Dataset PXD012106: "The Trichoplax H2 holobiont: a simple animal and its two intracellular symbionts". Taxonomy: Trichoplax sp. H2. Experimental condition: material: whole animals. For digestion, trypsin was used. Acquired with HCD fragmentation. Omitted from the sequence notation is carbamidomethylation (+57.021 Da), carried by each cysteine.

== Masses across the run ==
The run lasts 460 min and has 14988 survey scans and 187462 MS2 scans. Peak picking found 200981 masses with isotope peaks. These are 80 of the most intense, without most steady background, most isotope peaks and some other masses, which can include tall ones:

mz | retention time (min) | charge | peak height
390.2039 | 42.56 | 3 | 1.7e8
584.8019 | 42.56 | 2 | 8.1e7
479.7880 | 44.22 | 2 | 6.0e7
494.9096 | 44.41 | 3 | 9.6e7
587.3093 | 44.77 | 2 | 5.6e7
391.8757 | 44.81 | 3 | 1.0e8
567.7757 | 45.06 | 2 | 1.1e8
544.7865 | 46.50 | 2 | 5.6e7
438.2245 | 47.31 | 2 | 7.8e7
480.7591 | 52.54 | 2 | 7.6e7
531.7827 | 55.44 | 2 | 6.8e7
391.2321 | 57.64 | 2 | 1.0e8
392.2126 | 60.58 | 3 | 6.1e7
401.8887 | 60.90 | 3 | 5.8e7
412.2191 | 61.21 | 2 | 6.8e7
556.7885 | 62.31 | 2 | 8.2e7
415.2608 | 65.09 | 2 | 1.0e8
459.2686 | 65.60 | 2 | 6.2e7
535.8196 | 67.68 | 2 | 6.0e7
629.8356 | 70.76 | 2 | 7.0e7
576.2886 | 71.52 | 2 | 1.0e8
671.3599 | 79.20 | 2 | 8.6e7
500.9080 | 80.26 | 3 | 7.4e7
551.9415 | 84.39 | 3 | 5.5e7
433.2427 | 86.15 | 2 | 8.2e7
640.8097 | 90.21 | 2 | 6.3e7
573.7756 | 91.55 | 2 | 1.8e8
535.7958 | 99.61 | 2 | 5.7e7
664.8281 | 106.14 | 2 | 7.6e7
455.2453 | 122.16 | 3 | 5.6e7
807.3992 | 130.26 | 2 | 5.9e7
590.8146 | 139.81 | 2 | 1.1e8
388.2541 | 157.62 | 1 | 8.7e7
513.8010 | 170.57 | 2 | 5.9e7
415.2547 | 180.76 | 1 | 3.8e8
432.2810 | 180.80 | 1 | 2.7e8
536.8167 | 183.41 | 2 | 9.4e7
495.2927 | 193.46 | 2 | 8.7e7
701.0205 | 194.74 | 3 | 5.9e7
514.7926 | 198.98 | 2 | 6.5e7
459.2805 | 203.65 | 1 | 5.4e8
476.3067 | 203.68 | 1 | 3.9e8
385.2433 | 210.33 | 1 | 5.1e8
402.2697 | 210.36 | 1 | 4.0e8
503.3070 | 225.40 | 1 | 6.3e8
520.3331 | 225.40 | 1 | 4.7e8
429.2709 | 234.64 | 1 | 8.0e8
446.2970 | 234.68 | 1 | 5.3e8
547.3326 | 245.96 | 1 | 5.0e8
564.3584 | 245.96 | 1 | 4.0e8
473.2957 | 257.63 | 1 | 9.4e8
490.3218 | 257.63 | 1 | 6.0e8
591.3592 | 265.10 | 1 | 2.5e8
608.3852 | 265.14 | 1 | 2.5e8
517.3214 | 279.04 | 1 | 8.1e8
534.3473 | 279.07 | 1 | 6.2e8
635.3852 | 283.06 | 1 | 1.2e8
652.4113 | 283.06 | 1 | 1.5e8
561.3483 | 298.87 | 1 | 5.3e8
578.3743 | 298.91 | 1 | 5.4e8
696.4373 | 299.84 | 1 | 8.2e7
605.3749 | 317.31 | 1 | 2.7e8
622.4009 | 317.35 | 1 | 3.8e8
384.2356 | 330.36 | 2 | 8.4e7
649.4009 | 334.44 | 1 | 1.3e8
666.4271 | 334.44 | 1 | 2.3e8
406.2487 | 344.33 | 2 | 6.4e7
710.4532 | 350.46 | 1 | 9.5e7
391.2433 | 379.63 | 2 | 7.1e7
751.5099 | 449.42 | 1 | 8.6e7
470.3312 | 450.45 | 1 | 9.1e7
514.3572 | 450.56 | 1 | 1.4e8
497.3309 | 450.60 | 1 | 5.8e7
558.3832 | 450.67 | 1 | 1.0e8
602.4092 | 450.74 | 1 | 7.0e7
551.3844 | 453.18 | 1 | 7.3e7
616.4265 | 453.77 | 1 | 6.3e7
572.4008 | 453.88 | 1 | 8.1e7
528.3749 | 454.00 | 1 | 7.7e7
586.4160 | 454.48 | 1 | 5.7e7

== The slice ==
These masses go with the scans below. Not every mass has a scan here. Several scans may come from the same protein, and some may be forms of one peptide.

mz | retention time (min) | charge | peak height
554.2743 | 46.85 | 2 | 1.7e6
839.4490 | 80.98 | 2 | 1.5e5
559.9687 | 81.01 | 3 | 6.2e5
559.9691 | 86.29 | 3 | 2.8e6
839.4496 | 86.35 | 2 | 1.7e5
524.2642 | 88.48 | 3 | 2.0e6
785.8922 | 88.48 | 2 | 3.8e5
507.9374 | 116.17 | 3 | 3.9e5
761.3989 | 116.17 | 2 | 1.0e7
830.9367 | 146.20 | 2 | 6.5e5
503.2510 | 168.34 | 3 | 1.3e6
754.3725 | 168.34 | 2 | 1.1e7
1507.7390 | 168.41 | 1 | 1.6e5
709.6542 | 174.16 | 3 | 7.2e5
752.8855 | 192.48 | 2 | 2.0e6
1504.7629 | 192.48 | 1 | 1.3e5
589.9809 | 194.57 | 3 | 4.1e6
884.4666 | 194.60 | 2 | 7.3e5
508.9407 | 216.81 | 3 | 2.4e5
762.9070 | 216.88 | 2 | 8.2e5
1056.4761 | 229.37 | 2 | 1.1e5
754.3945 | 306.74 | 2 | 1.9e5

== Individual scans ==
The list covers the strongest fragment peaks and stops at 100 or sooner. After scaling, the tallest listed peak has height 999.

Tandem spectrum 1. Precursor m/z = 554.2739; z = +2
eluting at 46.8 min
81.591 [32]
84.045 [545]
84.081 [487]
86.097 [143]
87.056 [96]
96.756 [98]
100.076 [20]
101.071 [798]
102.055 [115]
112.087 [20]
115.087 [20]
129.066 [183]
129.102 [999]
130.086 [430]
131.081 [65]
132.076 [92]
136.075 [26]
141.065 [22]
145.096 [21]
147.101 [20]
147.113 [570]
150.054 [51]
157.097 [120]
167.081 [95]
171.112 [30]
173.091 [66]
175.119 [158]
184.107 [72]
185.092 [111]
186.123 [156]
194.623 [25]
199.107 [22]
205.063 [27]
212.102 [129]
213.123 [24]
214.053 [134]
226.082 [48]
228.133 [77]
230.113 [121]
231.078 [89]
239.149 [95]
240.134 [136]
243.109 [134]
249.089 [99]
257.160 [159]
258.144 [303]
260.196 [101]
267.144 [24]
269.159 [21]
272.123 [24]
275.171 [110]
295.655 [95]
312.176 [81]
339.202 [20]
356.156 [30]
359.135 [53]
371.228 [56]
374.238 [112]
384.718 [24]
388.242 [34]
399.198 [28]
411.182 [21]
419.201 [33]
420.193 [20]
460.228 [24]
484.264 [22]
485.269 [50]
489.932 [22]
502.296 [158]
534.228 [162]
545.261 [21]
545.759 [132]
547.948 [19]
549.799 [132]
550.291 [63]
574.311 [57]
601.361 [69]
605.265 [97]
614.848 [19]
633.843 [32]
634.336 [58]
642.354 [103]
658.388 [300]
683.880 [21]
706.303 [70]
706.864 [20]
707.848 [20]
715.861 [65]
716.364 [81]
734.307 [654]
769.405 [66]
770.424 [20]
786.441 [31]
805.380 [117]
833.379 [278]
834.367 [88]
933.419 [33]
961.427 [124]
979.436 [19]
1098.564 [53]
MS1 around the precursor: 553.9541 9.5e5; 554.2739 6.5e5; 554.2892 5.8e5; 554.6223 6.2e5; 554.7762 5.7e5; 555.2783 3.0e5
Interpreted peaks:
y1 +K	147.113
y2 +Q	275.171
y3 +V	374.238
y5 +AE	574.311
b3 +RFD	419.201
b4 +D	534.228
b5 +A	605.265
b6 +E	734.307
b7 +V	833.379
b8 +Q	961.427
y1-H2O	129.102
y1-NH3	130.086
y2-H2O	257.160
y2-NH3	258.144
y4-H2O	485.269
y8-H2O	933.419
a7	805.380
p-H2O(2+)	545.261
p-NH3(2+)	545.759
immonium E-H2O	84.045
immonium K-NH3	84.081
immonium Q	101.071
immonium E	102.055
immonium R-NH3	112.087
Best candidate: RFDDAEVQK (near certain, 99%)
Protein: Uncharacterized protein (TRIADDRAFT_64372, B3SBY2, Trichoplax adhaerens)
Probably co-isolated: GATM(+15.99)GKPTNQGVNQLK (3+), giving b2 129.066, b3 230.113, y2 260.196, y4 502.296, y5 601.361, y6 658.388, y7 786.441

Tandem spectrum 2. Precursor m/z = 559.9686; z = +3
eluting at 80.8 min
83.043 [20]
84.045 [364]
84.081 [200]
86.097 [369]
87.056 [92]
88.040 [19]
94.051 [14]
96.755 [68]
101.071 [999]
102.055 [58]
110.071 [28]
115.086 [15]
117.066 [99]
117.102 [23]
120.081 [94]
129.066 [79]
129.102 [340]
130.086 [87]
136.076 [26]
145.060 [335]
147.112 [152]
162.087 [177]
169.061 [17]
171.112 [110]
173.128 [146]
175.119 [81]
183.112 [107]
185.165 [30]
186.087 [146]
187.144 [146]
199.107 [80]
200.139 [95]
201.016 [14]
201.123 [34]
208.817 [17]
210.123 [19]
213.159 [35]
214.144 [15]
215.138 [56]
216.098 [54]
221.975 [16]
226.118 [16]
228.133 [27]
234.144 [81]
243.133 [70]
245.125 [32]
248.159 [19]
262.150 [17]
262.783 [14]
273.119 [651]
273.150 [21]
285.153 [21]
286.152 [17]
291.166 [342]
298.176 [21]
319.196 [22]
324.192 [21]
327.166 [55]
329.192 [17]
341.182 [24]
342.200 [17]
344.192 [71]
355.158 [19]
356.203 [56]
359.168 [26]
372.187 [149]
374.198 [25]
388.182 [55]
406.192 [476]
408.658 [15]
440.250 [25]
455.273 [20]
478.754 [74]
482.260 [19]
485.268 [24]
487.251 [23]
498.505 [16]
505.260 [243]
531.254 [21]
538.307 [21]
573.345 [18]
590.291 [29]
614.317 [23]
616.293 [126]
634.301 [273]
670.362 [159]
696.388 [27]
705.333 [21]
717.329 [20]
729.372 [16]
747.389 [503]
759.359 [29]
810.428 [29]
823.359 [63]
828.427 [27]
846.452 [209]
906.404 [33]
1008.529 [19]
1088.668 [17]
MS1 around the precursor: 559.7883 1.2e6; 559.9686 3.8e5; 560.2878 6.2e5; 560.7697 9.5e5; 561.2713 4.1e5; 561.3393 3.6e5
Interpreted peaks:
y1 +K	147.112
y2 +T	248.159
y3 +A	319.196
y4 +Y	482.260
y5(2+) +L	298.176
y6 +T	696.388
y7 +N	810.428
y9 +PT	1008.529
b3 +RQA	356.203
b4 +V	455.273
b6 +TN	670.362
y1-H2O	129.102
y1-NH3	130.086
b5-H2O	538.307
b6-NH3(2+)	327.166
immonium Q-NH3	84.045
immonium K-NH3	84.081
immonium L/I	86.097
immonium N	87.056
immonium Q	101.071
immonium Y	136.076
Best candidate: RQAVTNPTNTLYATK (very likely, 90%)
Protein: Uncharacterized protein (TRIADDRAFT_64372, B3SBY2, Trichoplax adhaerens)

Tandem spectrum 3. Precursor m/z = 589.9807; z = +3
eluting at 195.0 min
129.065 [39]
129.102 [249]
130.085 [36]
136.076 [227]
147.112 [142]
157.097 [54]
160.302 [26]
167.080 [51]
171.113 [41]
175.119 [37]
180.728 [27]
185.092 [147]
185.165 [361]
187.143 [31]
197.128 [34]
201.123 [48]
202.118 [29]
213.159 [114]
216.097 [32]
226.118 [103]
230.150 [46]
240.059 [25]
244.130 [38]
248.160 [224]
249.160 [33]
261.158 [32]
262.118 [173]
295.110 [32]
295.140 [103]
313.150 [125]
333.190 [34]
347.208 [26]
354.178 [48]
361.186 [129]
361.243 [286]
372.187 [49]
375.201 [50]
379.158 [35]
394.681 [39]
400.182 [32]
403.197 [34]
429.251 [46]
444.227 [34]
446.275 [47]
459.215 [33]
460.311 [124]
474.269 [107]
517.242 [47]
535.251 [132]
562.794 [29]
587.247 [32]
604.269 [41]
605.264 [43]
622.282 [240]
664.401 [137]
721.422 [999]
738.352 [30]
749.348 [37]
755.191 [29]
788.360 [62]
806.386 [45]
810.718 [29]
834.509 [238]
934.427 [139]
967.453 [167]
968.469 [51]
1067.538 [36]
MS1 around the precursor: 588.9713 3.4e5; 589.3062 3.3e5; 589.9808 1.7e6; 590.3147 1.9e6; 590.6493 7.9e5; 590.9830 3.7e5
Interpreted peaks:
y1 +K	147.112
y2 +T	248.160
y3 +L	361.243
y4 +V	460.311
y6 +GF	664.401
y7 +G	721.422
y8 +I	834.509
b2 +DK	244.130
b3 +Q	372.187
b4 +Y	535.251
b5 +S	622.282
b8 +PSQ	934.427
y1-H2O	129.102
y1-NH3	130.085
y2-H2O	230.150
b2-H2O	226.118
b3-H2O	354.178
b4-H2O	517.242
b5-H2O	604.269
b7-H2O	788.360
b7-H2O(2+)	394.681
int. SP-CO	157.097
int. SP-H2O	167.080
int. IG	171.113
int. SP	185.092
int. VL-CO	185.165
int. VL	213.159
int. SQ	216.097
int. GGF	262.118
int. PSQ-H2O	295.140
int. PSQ	313.150
int. GGFV	361.186
int. IGGF	375.201
int. QYS	379.158
int. SPSQ	400.182
immonium Y	136.076
Best candidate: DKQYSPSQIGGFVLTK (near certain, 99%)
Protein: Uncharacterized protein (TRIADDRAFT_64372, B3SBY2, Trichoplax adhaerens)

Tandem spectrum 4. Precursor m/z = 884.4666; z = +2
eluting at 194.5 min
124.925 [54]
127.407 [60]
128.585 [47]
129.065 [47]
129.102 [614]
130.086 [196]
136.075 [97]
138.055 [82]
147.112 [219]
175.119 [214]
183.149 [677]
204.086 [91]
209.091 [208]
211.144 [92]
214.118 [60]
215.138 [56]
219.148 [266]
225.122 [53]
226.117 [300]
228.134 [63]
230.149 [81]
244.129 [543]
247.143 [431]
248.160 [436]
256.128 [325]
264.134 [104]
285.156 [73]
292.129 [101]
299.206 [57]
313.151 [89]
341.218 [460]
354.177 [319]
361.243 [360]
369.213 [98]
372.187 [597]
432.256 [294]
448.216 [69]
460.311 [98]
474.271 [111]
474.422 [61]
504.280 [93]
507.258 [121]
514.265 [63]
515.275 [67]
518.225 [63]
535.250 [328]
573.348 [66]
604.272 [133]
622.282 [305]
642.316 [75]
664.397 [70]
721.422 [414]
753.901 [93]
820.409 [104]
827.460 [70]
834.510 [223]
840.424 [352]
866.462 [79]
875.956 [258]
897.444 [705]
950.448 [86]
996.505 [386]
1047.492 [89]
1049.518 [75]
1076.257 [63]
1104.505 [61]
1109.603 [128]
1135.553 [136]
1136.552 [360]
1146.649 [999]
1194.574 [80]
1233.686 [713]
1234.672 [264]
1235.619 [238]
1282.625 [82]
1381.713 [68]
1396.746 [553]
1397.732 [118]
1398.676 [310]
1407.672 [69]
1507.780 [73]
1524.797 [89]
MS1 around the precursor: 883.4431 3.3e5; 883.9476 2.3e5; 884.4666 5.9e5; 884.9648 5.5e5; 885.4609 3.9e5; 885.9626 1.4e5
Same neutral mass as scan 3, at another charge and at about the same time. Recurring here: that scan's b5, y1, y2, y3, y4, y6, y7 and y8.
Interpreted peaks:
y1 +K	147.112
y2 +T	248.160
y3 +L	361.243
y4 +V	460.311
y6 +GF	664.397
y7 +G	721.422
y8 +I	834.510
y11 +PSQ	1146.649
y12 +S	1233.686
y13 +Y	1396.746
y14 +Q	1524.797
b2 +DK	244.129
b3 +Q	372.187
b4 +Y	535.250
b5 +S	622.282
b13	1407.672
y1-H2O	129.102
y1-NH3	130.086
y2-H2O	230.149
y14-NH3	1507.780
y14-H2O(2+)	753.901
b2-H2O	226.117
b3-H2O	354.177
b4-NH3	518.225
b5-H2O	604.272
a4	507.258
p-NH3(2+)	875.956
int. LT	215.138
int. FV-CO	219.148
int. IGG	228.134
int. FV	247.143
int. QY-CO	264.134
int. QY	292.129
int. PSQ	313.151
immonium Y	136.075
Best candidate: DKQYSPSQIGGFVLTK (near certain, 99%)
Protein: Uncharacterized protein (TRIADDRAFT_64372, B3SBY2, Trichoplax adhaerens)

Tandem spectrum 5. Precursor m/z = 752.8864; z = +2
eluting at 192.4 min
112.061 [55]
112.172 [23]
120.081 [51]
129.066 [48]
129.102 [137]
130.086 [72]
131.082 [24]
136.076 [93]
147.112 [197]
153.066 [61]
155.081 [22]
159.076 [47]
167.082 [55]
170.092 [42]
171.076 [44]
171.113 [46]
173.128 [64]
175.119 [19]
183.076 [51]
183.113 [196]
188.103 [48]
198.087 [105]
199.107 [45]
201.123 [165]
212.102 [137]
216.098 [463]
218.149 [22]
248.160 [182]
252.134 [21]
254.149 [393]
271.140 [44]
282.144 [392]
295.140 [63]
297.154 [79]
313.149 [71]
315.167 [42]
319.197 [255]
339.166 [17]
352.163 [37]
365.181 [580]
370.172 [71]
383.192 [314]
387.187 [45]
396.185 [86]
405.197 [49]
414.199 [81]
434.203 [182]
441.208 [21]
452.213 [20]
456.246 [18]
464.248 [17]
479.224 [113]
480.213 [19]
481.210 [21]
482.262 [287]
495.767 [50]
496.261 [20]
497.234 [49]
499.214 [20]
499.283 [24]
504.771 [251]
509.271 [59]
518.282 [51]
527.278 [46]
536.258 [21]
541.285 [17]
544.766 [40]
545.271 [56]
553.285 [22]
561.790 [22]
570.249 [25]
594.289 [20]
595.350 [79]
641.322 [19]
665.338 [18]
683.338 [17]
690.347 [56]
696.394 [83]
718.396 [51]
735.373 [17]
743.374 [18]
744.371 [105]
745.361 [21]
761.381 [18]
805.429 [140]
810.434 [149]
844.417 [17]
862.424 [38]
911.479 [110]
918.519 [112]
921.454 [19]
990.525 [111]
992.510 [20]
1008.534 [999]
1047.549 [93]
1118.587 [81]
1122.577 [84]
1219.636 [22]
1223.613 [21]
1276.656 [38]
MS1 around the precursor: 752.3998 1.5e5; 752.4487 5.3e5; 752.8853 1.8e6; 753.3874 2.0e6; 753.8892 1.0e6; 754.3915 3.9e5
Compared with scan 2, this peptide measures about 173.13 Da lighter. The peaks in common include scan 2's y1, y2, y3, y4, y6, y7 and y9. Shifted by that mass: scan 2's b3 to 183.076 (b2 here), b4 to 282.144 (b3 here), b6 to 497.234 (b5 here).
Interpreted peaks:
y1 +K	147.112
y2 +T	248.160
y3 +A	319.197
y4 +Y	482.262
y5 +L	595.350
y6 +T	696.394
y7 +N	810.434
y8 +T	911.479
y8(2+)	456.246
y9 +P	1008.534
y9(2+)	504.771
y10 +N	1122.577
y10(2+)	561.790
y11 +T	1223.613
b2 +(-17.03)-QA	183.076
b3 +V	282.144
b4 +T	383.192
b5 +N	497.234
b6 +P	594.289
y1-H2O	129.102
y1-NH3	130.086
y4-H2O	464.248
y9-H2O	990.525
y9-H2O(2+)	495.767
y9-NH3(2+)	496.261
y10-NH3(2+)	553.285
b4-H2O	365.181
b5-H2O	479.224
b5-NH3	480.213
a2	155.081
a3	254.149
p-NH3(2+)	744.371
int. AV	171.113
int. VT-CO	173.128
int. VT-H2O	183.113
int. TN-CO	188.103
int. TN-H2O	198.087
int. PT	199.107
int. VT	201.123
int. NP	212.102
int. TN	216.098
int. TNP-H2O	295.140
int. VTN-H2O	297.154
int. TNP	313.149
int. VTN	315.167
int. TNPT	414.199
int. PTNTL	527.278
int. PTNTLY	690.347
immonium Y	136.076
Best candidate: (-17.03)-QAVTNPTNTLYATK (near certain, 99%)
Protein: Uncharacterized protein (TRIADDRAFT_64372, B3SBY2, Trichoplax adhaerens)

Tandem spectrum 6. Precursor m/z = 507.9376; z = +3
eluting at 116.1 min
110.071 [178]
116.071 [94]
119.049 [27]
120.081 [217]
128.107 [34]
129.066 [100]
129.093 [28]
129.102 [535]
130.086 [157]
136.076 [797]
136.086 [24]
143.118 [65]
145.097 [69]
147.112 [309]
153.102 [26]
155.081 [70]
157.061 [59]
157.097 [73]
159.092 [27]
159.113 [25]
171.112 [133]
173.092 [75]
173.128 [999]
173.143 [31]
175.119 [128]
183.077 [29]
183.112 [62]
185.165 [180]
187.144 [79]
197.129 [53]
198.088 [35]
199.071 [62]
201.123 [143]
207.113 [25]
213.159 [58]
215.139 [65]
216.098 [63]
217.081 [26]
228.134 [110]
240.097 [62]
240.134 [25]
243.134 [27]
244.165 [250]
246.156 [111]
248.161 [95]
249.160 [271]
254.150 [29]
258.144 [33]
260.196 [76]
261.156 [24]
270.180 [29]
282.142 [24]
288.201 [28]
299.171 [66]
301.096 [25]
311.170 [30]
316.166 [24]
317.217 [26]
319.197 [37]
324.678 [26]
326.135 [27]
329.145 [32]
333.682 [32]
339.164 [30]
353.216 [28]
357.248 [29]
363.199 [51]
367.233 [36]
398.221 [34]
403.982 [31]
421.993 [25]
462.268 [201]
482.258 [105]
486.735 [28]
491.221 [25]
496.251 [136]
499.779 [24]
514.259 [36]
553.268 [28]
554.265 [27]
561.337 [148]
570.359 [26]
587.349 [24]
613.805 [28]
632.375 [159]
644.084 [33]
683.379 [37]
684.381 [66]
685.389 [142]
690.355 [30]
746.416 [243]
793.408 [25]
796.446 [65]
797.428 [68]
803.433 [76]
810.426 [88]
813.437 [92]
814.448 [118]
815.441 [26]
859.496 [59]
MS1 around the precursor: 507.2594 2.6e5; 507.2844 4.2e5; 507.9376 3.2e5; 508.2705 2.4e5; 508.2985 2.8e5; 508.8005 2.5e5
Against scan 5, this peptide measures about 17.03 Da heavier. Recurring here: that scan's y1, y2, y3, y4 and y7. Shifted by that mass: that scan's b3 to 299.171, b5 to 514.259.
Interpreted peaks:
y1 +K	147.112
y2 +T	248.161
y3 +A	319.197
y4 +Y	482.258
y7 +NTL	810.426
b3 +QAV	299.171
b5 +TN	514.259
y1-H2O	129.102
y1-NH3	130.086
y2-NH3(2+)	116.071
y7-NH3	793.408
b2-NH3	183.077
b3-NH3	282.142
b5-H2O	496.251
immonium Y	136.076
Best candidate: QAVTNPTNTLYATK (near certain, 99%)
Protein: Uncharacterized protein (TRIADDRAFT_64372, B3SBY2, Trichoplax adhaerens)

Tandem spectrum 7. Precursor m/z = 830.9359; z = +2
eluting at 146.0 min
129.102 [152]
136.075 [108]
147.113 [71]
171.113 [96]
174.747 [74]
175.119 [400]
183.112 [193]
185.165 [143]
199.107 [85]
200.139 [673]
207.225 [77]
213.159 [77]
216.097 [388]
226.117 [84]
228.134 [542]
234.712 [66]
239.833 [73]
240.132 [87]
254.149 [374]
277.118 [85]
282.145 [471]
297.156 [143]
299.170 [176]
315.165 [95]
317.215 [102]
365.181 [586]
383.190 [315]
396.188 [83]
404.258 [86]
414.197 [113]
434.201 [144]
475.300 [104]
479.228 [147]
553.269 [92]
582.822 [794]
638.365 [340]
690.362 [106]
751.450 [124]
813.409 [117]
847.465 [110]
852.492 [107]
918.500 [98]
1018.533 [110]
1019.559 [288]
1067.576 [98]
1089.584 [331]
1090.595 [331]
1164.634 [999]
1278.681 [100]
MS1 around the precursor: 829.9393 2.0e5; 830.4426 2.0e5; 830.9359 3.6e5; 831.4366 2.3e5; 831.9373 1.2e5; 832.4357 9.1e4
Relative to scan 5, this peptide measures about 156.10 Da heavier. Shared peaks include scan 5's b3 and b4. Shifted by that mass: that scan's y2 to 404.258 (y3 here), y3 to 475.300 (y4 here), y4 to 638.365 (y5 here), y5 to 751.450 (y6 here), y6 to 852.492 (y7 here).
Interpreted peaks:
y1 +R	175.119
y3 +TK	404.258
y4 +A	475.300
y5 +Y	638.365
y6 +L	751.450
y7 +T	852.492
y9 +TN	1067.576
y10 +P	1164.634
y10(2+)	582.822
y11 +N	1278.681
y12(2+) +T	690.362
b3 +(-17.03)-QAV	282.145
b4 +T	383.190
b4-H2O	365.181
b5-H2O	479.228
a3	254.149
int. AV	171.113
int. PT	199.107
int. TN	216.097
int. VTN-H2O	297.156
int. VTN	315.165
int. TNPT	414.197
immonium Y	136.075
Best candidate: (-17.03)-QAVTNPTNTLYATKR (near certain, 99%)
Protein: Uncharacterized protein (TRIADDRAFT_64372, B3SBY2, Trichoplax adhaerens)

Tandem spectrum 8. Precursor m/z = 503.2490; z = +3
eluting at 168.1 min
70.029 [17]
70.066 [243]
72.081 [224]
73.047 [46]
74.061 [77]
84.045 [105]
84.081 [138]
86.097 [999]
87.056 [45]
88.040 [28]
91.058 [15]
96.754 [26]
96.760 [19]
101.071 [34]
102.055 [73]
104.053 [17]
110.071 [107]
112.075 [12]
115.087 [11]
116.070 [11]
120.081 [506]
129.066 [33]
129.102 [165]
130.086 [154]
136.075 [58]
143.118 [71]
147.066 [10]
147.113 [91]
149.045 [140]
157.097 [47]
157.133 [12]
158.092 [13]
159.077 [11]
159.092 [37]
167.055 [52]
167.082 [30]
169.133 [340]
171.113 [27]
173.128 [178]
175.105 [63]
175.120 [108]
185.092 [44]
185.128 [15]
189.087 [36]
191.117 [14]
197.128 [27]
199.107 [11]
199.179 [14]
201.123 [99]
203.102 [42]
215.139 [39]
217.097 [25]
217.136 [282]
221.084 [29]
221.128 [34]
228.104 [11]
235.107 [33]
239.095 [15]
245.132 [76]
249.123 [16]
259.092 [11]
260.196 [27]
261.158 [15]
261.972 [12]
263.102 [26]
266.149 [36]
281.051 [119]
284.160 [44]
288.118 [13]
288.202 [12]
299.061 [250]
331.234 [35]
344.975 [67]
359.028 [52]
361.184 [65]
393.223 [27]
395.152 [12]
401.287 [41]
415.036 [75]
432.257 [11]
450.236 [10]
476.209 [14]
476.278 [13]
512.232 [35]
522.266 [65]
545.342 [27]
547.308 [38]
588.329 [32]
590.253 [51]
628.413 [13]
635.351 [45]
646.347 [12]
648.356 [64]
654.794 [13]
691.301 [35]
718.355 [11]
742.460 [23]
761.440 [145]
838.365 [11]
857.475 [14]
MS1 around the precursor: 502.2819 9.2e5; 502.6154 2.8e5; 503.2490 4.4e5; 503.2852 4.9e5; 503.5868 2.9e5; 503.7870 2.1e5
Interpreted peaks:
y1 +R	175.120
y3 +GE	361.184
y4 +D	476.209
y5 +N	590.253
y6 +T	691.301
y7 +F	838.365
b2 +TT	203.102
y1-NH3	158.092
b2-H2O	185.092
a1	74.061
a2	175.105
int. PSV-H2O	266.149
int. PSV	284.160
immonium P	70.066
immonium V	72.081
immonium E-H2O	84.045
immonium L/I	86.097
immonium N	87.056
immonium D	88.040
immonium E	102.055
immonium F	120.081
Best candidate: TTPSVIAFTNDGER (near certain, 98%)
Protein: Uncharacterized protein (TRIADDRAFT_64372, B3SBY2, Trichoplax adhaerens)
Probably co-isolated: LMLTTDALK (2+), giving y1 147.113, b2 245.132, y2 260.196, y3 331.234, y5 547.308, y6 648.356, y7 761.440

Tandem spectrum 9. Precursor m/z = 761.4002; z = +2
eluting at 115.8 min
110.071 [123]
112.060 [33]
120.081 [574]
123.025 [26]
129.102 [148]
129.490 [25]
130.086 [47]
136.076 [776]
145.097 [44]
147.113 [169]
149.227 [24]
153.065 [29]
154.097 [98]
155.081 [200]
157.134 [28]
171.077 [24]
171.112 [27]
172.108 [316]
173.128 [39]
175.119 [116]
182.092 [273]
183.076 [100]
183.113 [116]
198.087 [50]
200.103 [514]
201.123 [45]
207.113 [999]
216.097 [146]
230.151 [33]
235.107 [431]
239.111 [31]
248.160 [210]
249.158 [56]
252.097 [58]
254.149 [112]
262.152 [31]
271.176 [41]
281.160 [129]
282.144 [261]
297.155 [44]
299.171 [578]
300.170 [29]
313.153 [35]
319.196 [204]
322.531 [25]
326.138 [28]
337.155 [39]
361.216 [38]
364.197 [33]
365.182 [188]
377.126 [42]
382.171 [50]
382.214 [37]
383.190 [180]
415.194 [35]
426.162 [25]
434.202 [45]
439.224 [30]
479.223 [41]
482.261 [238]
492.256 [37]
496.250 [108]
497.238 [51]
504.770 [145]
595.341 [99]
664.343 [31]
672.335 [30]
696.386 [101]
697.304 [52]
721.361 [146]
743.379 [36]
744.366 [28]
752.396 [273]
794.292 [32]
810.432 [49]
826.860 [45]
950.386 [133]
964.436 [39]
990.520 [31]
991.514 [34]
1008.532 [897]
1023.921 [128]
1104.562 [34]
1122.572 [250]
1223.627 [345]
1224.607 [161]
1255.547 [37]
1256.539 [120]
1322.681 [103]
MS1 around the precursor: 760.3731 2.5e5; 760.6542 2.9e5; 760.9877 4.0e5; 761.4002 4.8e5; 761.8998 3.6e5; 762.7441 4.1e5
The same neutral mass as scan 6, at another charge and at about the same time. Recurring here: scan 6's b3, y1, y2, y3, y4 and y7.
Interpreted peaks:
y1 +K	147.113
y2 +T	248.160
y3 +A	319.196
y4 +Y	482.261
y5 +L	595.341
y6 +T	696.386
y7 +N	810.432
y9 +PT	1008.532
y9(2+)	504.770
y10 +N	1122.572
y11 +T	1223.627
y12 +V	1322.681
b2 +QA	200.103
b3 +V	299.171
y1-H2O	129.102
y1-NH3	130.086
y2-H2O	230.151
y9-H2O	990.520
y9-NH3	991.514
y10-H2O	1104.562
b2-H2O	182.092
b2-NH3	183.076
b3-H2O	281.160
b3-NH3	282.144
b4-NH3	383.190
b5-H2O	496.250
b5-NH3	497.238
a2	172.108
a3	271.176
p-H2O(2+)	752.396
int. AV	171.112
int. VT-CO	173.128
int. VT-H2O	183.113
int. TN-H2O	198.087
int. VT	201.123
int. TN	216.097
immonium Y	136.076
Best candidate: QAVTNPTNTLYATK (near certain, 99%)
Protein: Uncharacterized protein (TRIADDRAFT_64372, B3SBY2, Trichoplax adhaerens)
Probably co-isolated: AYFSCTSAHTCTGDGTAMVSR (3+), giving y1 175.119, b2 235.107, y2 262.152, y3 361.216, y4 492.256, y6 664.343, y7 721.361

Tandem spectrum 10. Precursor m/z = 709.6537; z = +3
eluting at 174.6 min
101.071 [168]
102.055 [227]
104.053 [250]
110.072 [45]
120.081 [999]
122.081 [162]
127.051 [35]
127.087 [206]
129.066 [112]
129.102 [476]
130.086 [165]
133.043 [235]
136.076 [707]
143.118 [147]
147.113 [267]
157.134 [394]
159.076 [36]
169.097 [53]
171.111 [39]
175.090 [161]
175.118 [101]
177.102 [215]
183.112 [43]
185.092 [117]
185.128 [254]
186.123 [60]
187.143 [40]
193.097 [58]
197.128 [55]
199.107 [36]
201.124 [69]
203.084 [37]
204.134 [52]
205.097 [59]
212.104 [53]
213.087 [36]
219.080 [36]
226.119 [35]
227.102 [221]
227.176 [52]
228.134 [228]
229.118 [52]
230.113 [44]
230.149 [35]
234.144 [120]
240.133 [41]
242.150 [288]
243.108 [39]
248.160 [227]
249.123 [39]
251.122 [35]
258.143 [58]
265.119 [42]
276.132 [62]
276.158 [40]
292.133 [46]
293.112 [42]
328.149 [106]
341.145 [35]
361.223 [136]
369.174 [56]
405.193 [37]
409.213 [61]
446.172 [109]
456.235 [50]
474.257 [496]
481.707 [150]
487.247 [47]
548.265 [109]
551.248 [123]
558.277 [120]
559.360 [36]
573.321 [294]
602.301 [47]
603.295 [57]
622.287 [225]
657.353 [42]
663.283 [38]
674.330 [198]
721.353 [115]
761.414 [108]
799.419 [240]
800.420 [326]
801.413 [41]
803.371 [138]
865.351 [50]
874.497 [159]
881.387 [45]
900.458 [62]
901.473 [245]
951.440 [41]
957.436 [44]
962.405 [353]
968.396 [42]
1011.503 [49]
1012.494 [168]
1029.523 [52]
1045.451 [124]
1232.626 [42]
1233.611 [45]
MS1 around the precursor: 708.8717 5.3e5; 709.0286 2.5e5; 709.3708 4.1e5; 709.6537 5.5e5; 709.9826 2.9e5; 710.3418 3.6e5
Interpreted peaks:
y1 +K	147.113
y2 +G	204.134
y5 +AM(+15.99)E	551.248
y5(2+)	276.132
y6 +A	622.287
y7 +V	721.353
y8 +C	881.387
b2 +GA	129.066
b3 +V	228.134
y1-H2O	129.102
y1-NH3	130.086
y2-H2O	186.123
y5-CH4SO	487.247
y7-CH4SO	657.353
a2	101.071
immonium E	102.055
immonium M	104.053
immonium C(cam)	133.043
Best candidate: GAVCGIDLGTTNSCVAAM(+15.99)EGK (very likely, 90%)
Protein: Uncharacterized protein (TRIADDRAFT_64372, B3SBY2, Trichoplax adhaerens)
Probably co-isolated: KFIAVSDIYEPSDDGQESK (3+), giving y2 234.144, y5 548.265, b5 559.360, b7 761.414, y8 865.351, b8 874.497, y9 962.405

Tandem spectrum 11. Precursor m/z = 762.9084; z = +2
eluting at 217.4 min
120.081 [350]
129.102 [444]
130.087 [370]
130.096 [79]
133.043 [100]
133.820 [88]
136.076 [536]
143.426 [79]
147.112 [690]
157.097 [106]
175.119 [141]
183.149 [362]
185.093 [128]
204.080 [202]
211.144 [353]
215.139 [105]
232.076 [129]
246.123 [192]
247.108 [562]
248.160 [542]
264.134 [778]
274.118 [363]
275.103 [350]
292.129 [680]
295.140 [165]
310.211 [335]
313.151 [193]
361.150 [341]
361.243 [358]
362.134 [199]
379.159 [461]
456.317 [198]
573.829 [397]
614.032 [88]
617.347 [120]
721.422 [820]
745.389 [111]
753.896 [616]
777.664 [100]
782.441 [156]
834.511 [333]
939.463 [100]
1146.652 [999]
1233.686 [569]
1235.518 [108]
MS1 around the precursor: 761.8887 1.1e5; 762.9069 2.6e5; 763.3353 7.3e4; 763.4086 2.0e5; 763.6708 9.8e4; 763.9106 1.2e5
Relative to scan 4, this peptide measures about 243.12 Da lighter. The peaks in common include that scan's y1, y2, y3, y7, y8, y11 and y12. Shifted by that mass: that scan's b4 to 292.129 (b2 here), b5 to 379.159 (b3 here).
Interpreted peaks:
y1 +K	147.112
y2 +T	248.160
y3 +L	361.243
y7	721.422
y8 +I	834.511
y11 +PSQ	1146.652
y11(2+)	573.829
y12 +S	1233.686
y12(2+)	617.347
b2 +QY	292.129
b3 +S	379.159
y1-H2O	129.102
y1-NH3	130.087
b2-H2O	274.118
b2-NH3	275.103
b3-H2O	361.150
b3-NH3	362.134
a2	264.134
p-H2O(2+)	753.896
int. SP-CO	157.097
int. SP	185.093
int. LT	215.139
int. PSQ-H2O	295.140
int. PSQ	313.151
immonium F	120.081
immonium Y	136.076
Best candidate: QYSPSQIGGFVLTK (near certain, 99%)
Protein: Uncharacterized protein (TRIADDRAFT_64372, B3SBY2, Trichoplax adhaerens)

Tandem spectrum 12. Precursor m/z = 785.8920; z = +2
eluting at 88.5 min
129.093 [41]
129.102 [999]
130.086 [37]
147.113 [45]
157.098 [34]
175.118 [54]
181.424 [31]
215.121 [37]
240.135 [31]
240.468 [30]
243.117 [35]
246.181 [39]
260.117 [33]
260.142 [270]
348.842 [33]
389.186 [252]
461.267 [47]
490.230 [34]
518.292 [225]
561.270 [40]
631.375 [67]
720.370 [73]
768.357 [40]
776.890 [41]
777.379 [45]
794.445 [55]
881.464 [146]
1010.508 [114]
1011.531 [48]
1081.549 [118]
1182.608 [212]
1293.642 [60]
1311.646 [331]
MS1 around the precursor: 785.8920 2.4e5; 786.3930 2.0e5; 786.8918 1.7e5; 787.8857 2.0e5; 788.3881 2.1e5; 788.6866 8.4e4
Interpreted peaks:
y1 +K	147.113
y2 +V	246.181
y4 +SQ	461.267
y5 +G	518.292
y6 +I	631.375
y7 +Y	794.445
y8 +S	881.464
y9 +E	1010.508
y10 +A	1081.549
y11 +T	1182.608
y12 +E	1311.646
y13(2+) +K	720.370
b2 +MK	260.142
b3 +E	389.186
b4 +T	490.230
b5 +A	561.270
y1-H2O	129.102
y1-NH3	130.086
y12-H2O	1293.642
b2-NH3	243.117
p-H2O(2+)	776.890
p-NH3(2+)	777.379
Best candidate: MKETAESYIGSQVK (near certain, 99%)
Protein: Uncharacterized protein (TRIADDRAFT_64372, B3SBY2, Trichoplax adhaerens)

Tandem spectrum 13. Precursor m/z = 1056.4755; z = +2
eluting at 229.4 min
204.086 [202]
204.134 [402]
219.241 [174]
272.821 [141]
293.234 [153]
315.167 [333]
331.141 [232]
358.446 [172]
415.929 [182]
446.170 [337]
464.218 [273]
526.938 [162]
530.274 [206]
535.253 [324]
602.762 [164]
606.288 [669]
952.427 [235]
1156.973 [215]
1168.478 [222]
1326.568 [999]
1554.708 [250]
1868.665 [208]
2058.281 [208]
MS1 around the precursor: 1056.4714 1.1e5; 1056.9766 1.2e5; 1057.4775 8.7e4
Interpreted peaks:
y2 +GK	204.134
y4 +ME	464.218
y5 +A	535.253
y6 +A	606.288
y9 +SCV	952.427
y11 +TN(+0.98)	1168.478
y13 +GT	1326.568
y15 +DL	1554.708
y3-H2O	315.167
int. AVC	331.141
int. CGID	446.170
Best candidate: GAVCGIDLGTTN(+0.98)SCVAAMEGK (very likely, 85%)
Protein: Uncharacterized protein (TRIADDRAFT_64372, B3SBY2, Trichoplax adhaerens)

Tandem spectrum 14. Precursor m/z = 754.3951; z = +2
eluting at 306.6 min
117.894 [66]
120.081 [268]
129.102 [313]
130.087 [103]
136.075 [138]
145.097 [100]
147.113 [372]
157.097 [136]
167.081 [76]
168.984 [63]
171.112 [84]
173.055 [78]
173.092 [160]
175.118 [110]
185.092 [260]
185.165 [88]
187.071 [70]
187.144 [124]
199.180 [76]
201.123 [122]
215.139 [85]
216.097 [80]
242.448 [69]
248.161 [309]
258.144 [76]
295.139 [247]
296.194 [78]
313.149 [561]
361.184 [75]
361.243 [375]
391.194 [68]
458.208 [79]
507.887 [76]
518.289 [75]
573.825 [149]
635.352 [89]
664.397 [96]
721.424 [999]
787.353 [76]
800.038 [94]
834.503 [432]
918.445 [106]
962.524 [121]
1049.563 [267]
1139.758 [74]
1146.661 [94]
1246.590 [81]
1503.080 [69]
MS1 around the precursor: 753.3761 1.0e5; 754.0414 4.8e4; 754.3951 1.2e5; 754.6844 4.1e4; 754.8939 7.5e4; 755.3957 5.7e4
Compared with scan 11, this peptide measures about 17.03 Da lighter. The peaks in common include that scan's y1, y2, y3, y7, y8, y11 and y11(2+).
Interpreted peaks:
y1 +K	147.113
y2 +T	248.161
y3 +L	361.243
y6 +GFV	664.397
y7 +G	721.424
y8 +I	834.503
y11 +PSQ	1146.661
y11(2+)	573.825
b7	787.353
y1-H2O	129.102
y1-NH3	130.087
int. SP-CO	157.097
int. SP-H2O	167.081
int. IG	171.112
int. SP	185.092
int. LT-CO	187.144
int. LT	215.139
int. SQ	216.097
int. PSQ-H2O	295.139
int. PSQ	313.149
int. GGFV	361.184
immonium F	120.081
immonium Y	136.075
Best candidate: (-17.03)-QYSPSQIGGFVLTK (near certain, 99%)
Protein: Uncharacterized protein (TRIADDRAFT_64372, B3SBY2, Trichoplax adhaerens)

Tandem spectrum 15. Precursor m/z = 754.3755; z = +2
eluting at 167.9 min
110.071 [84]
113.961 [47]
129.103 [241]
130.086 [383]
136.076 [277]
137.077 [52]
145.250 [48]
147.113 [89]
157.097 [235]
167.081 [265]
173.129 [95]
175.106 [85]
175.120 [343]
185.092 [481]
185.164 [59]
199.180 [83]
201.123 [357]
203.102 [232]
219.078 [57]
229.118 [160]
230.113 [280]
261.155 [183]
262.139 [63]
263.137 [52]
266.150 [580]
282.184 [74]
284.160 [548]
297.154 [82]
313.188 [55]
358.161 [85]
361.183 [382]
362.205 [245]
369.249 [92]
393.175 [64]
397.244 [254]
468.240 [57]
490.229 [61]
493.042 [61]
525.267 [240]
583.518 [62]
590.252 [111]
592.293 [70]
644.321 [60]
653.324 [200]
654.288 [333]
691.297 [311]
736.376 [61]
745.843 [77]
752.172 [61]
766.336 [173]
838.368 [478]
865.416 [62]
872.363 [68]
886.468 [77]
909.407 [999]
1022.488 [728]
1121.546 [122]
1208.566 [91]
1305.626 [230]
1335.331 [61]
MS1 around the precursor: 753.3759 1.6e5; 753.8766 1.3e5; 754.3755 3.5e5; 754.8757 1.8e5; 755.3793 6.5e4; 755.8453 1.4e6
Same neutral mass as scan 8, in a different charge state and at about the same time. Recurring here: scan 8's b2, y1, y3, y5, y6 and y7.
Interpreted peaks:
y1 +R	175.120
y3 +GE	361.183
y5 +ND	590.252
y6 +T	691.297
y7 +F	838.368
y8 +A	909.407
y9 +I	1022.488
y12(2+) +PSV	653.324
b2 +TT	203.102
y12-H2O(2+)	644.321
b2-H2O	185.092
b5-H2O	468.240
a2	175.106
int. PSV-H2O	266.150
int. PSV	284.160
int. PSVI	397.244
Best candidate: TTPSVIAFTNDGER (near certain, 99%)
Protein: Uncharacterized protein (TRIADDRAFT_64372, B3SBY2, Trichoplax adhaerens)

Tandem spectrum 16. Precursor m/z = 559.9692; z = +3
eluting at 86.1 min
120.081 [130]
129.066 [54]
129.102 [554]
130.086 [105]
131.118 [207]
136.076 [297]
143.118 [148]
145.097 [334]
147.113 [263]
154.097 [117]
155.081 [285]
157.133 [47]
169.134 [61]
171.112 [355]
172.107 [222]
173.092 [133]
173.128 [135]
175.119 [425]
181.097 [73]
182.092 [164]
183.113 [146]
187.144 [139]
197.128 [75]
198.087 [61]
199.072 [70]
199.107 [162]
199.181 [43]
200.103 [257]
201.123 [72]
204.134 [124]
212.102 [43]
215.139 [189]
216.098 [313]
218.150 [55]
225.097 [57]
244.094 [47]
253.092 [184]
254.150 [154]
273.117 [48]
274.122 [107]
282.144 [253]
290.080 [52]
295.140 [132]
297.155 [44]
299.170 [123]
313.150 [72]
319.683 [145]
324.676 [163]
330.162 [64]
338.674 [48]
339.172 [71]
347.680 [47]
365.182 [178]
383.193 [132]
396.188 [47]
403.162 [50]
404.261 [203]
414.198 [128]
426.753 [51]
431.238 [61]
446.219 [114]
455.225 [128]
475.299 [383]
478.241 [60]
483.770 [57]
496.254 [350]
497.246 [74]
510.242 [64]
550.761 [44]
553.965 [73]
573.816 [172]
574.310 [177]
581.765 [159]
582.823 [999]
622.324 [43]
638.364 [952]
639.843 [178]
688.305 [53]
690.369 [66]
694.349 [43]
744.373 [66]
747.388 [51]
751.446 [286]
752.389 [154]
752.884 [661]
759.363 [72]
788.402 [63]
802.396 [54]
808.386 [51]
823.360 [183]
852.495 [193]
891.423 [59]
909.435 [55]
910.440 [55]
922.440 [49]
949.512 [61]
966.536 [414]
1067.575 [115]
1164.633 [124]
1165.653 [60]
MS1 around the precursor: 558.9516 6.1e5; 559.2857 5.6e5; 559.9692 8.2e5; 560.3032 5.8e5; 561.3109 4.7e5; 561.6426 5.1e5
Relative to scan 7, this peptide measures about 17.03 Da heavier. The peaks in common include that scan's y4, y5, y6, y7, y9, y10, y10(2+) and y12(2+). Moved by the same mass: that scan's b3 to 299.170.
Interpreted peaks:
y1 +R	175.119
y3 +TK	404.261
y4 +A	475.299
y5 +Y	638.364
y5(2+)	319.683
y6 +L	751.446
y7 +T	852.495
y7(2+)	426.753
y8 +N	966.536
y8(2+)	483.770
y9 +T	1067.575
y10 +P	1164.633
y10(2+)	582.823
y11(2+) +N	639.843
y12(2+) +T	690.369
b2 +QA	200.103
b3 +V	299.170
b14(2+)	752.389
y8-NH3	949.512
y10-H2O(2+)	573.816
y10-NH3(2+)	574.310
b2-H2O	182.092
b3-NH3	282.144
b4-NH3	383.193
b5-H2O	496.254
b7-H2O	694.349
b8-H2O	808.386
b9-H2O	909.435
b9-NH3	910.440
a2	172.107
p-H2O(3+)	553.965
int. AV-CO	143.118
int. AT-CO	145.097
int. AT-H2O	155.081
int. AV	171.112
int. AT	173.092
int. VT-CO	173.128
int. PT-H2O	181.097
int. VT-H2O	183.113
int. TL-CO	187.144
int. TL-H2O	197.128
int. TN-H2O	198.087
int. PT	199.107
int. VT	201.123
int. NP	212.102
int. TL	215.139
int. TN	216.098
int. TNP-H2O	295.140
int. TNP	313.150
int. TNPT	414.198
immonium Y	136.076
Best candidate: QAVTNPTNTLYATKR (near certain, 99%)
Protein: Uncharacterized protein (TRIADDRAFT_64372, B3SBY2, Trichoplax adhaerens)

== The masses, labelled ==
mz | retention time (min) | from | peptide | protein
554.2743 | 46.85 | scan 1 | RFDDAEVQK | Uncharacterized protein (B3SBY2)
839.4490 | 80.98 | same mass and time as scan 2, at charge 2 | RQAVTNPTNTLYATK | Uncharacterized protein (B3SBY2)
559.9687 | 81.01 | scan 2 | RQAVTNPTNTLYATK | Uncharacterized protein (B3SBY2)
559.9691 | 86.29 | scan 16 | QAVTNPTNTLYATKR | Uncharacterized protein (B3SBY2)
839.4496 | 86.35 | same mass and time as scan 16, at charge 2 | QAVTNPTNTLYATKR | Uncharacterized protein (B3SBY2)
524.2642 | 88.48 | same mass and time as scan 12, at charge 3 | MKETAESYIGSQVK | Uncharacterized protein (B3SBY2)
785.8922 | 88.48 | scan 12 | MKETAESYIGSQVK | Uncharacterized protein (B3SBY2)
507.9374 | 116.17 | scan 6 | QAVTNPTNTLYATK | Uncharacterized protein (B3SBY2)
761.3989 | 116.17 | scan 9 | QAVTNPTNTLYATK | Uncharacterized protein (B3SBY2)
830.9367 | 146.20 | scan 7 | (-17.03)-QAVTNPTNTLYATKR | Uncharacterized protein (B3SBY2)
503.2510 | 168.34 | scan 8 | TTPSVIAFTNDGER | Uncharacterized protein (B3SBY2)
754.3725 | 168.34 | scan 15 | TTPSVIAFTNDGER | Uncharacterized protein (B3SBY2)
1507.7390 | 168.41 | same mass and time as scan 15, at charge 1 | TTPSVIAFTNDGER | Uncharacterized protein (B3SBY2)
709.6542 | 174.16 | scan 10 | GAVCGIDLGTTNSCVAAM(+15.99)EGK | Uncharacterized protein (B3SBY2)
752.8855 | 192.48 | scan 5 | (-17.03)-QAVTNPTNTLYATK | Uncharacterized protein (B3SBY2)
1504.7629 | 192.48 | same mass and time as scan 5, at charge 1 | (-17.03)-QAVTNPTNTLYATK | Uncharacterized protein (B3SBY2)
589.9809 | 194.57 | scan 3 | DKQYSPSQIGGFVLTK | Uncharacterized protein (B3SBY2)
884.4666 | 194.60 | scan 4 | DKQYSPSQIGGFVLTK | Uncharacterized protein (B3SBY2)
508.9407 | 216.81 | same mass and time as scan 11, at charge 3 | QYSPSQIGGFVLTK | Uncharacterized protein (B3SBY2)
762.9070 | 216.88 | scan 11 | QYSPSQIGGFVLTK | Uncharacterized protein (B3SBY2)
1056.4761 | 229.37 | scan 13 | GAVCGIDLGTTN(+0.98)SCVAAMEGK | Uncharacterized protein (B3SBY2)
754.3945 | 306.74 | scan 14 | (-17.03)-QYSPSQIGGFVLTK | Uncharacterized protein (B3SBY2)

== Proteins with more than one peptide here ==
- Scans 1, 2, 3, 4, 5, 6, 7, 8, 9, 10, 11, 12, 13, 14, 15 and 16: 9 peptides of Uncharacterized protein (TRIADDRAFT_64372, B3SBY2, Trichoplax adhaerens). These scans cover residues 11-31, 44-57, 65-80, 85-93 and 116-145 of its 603 residues.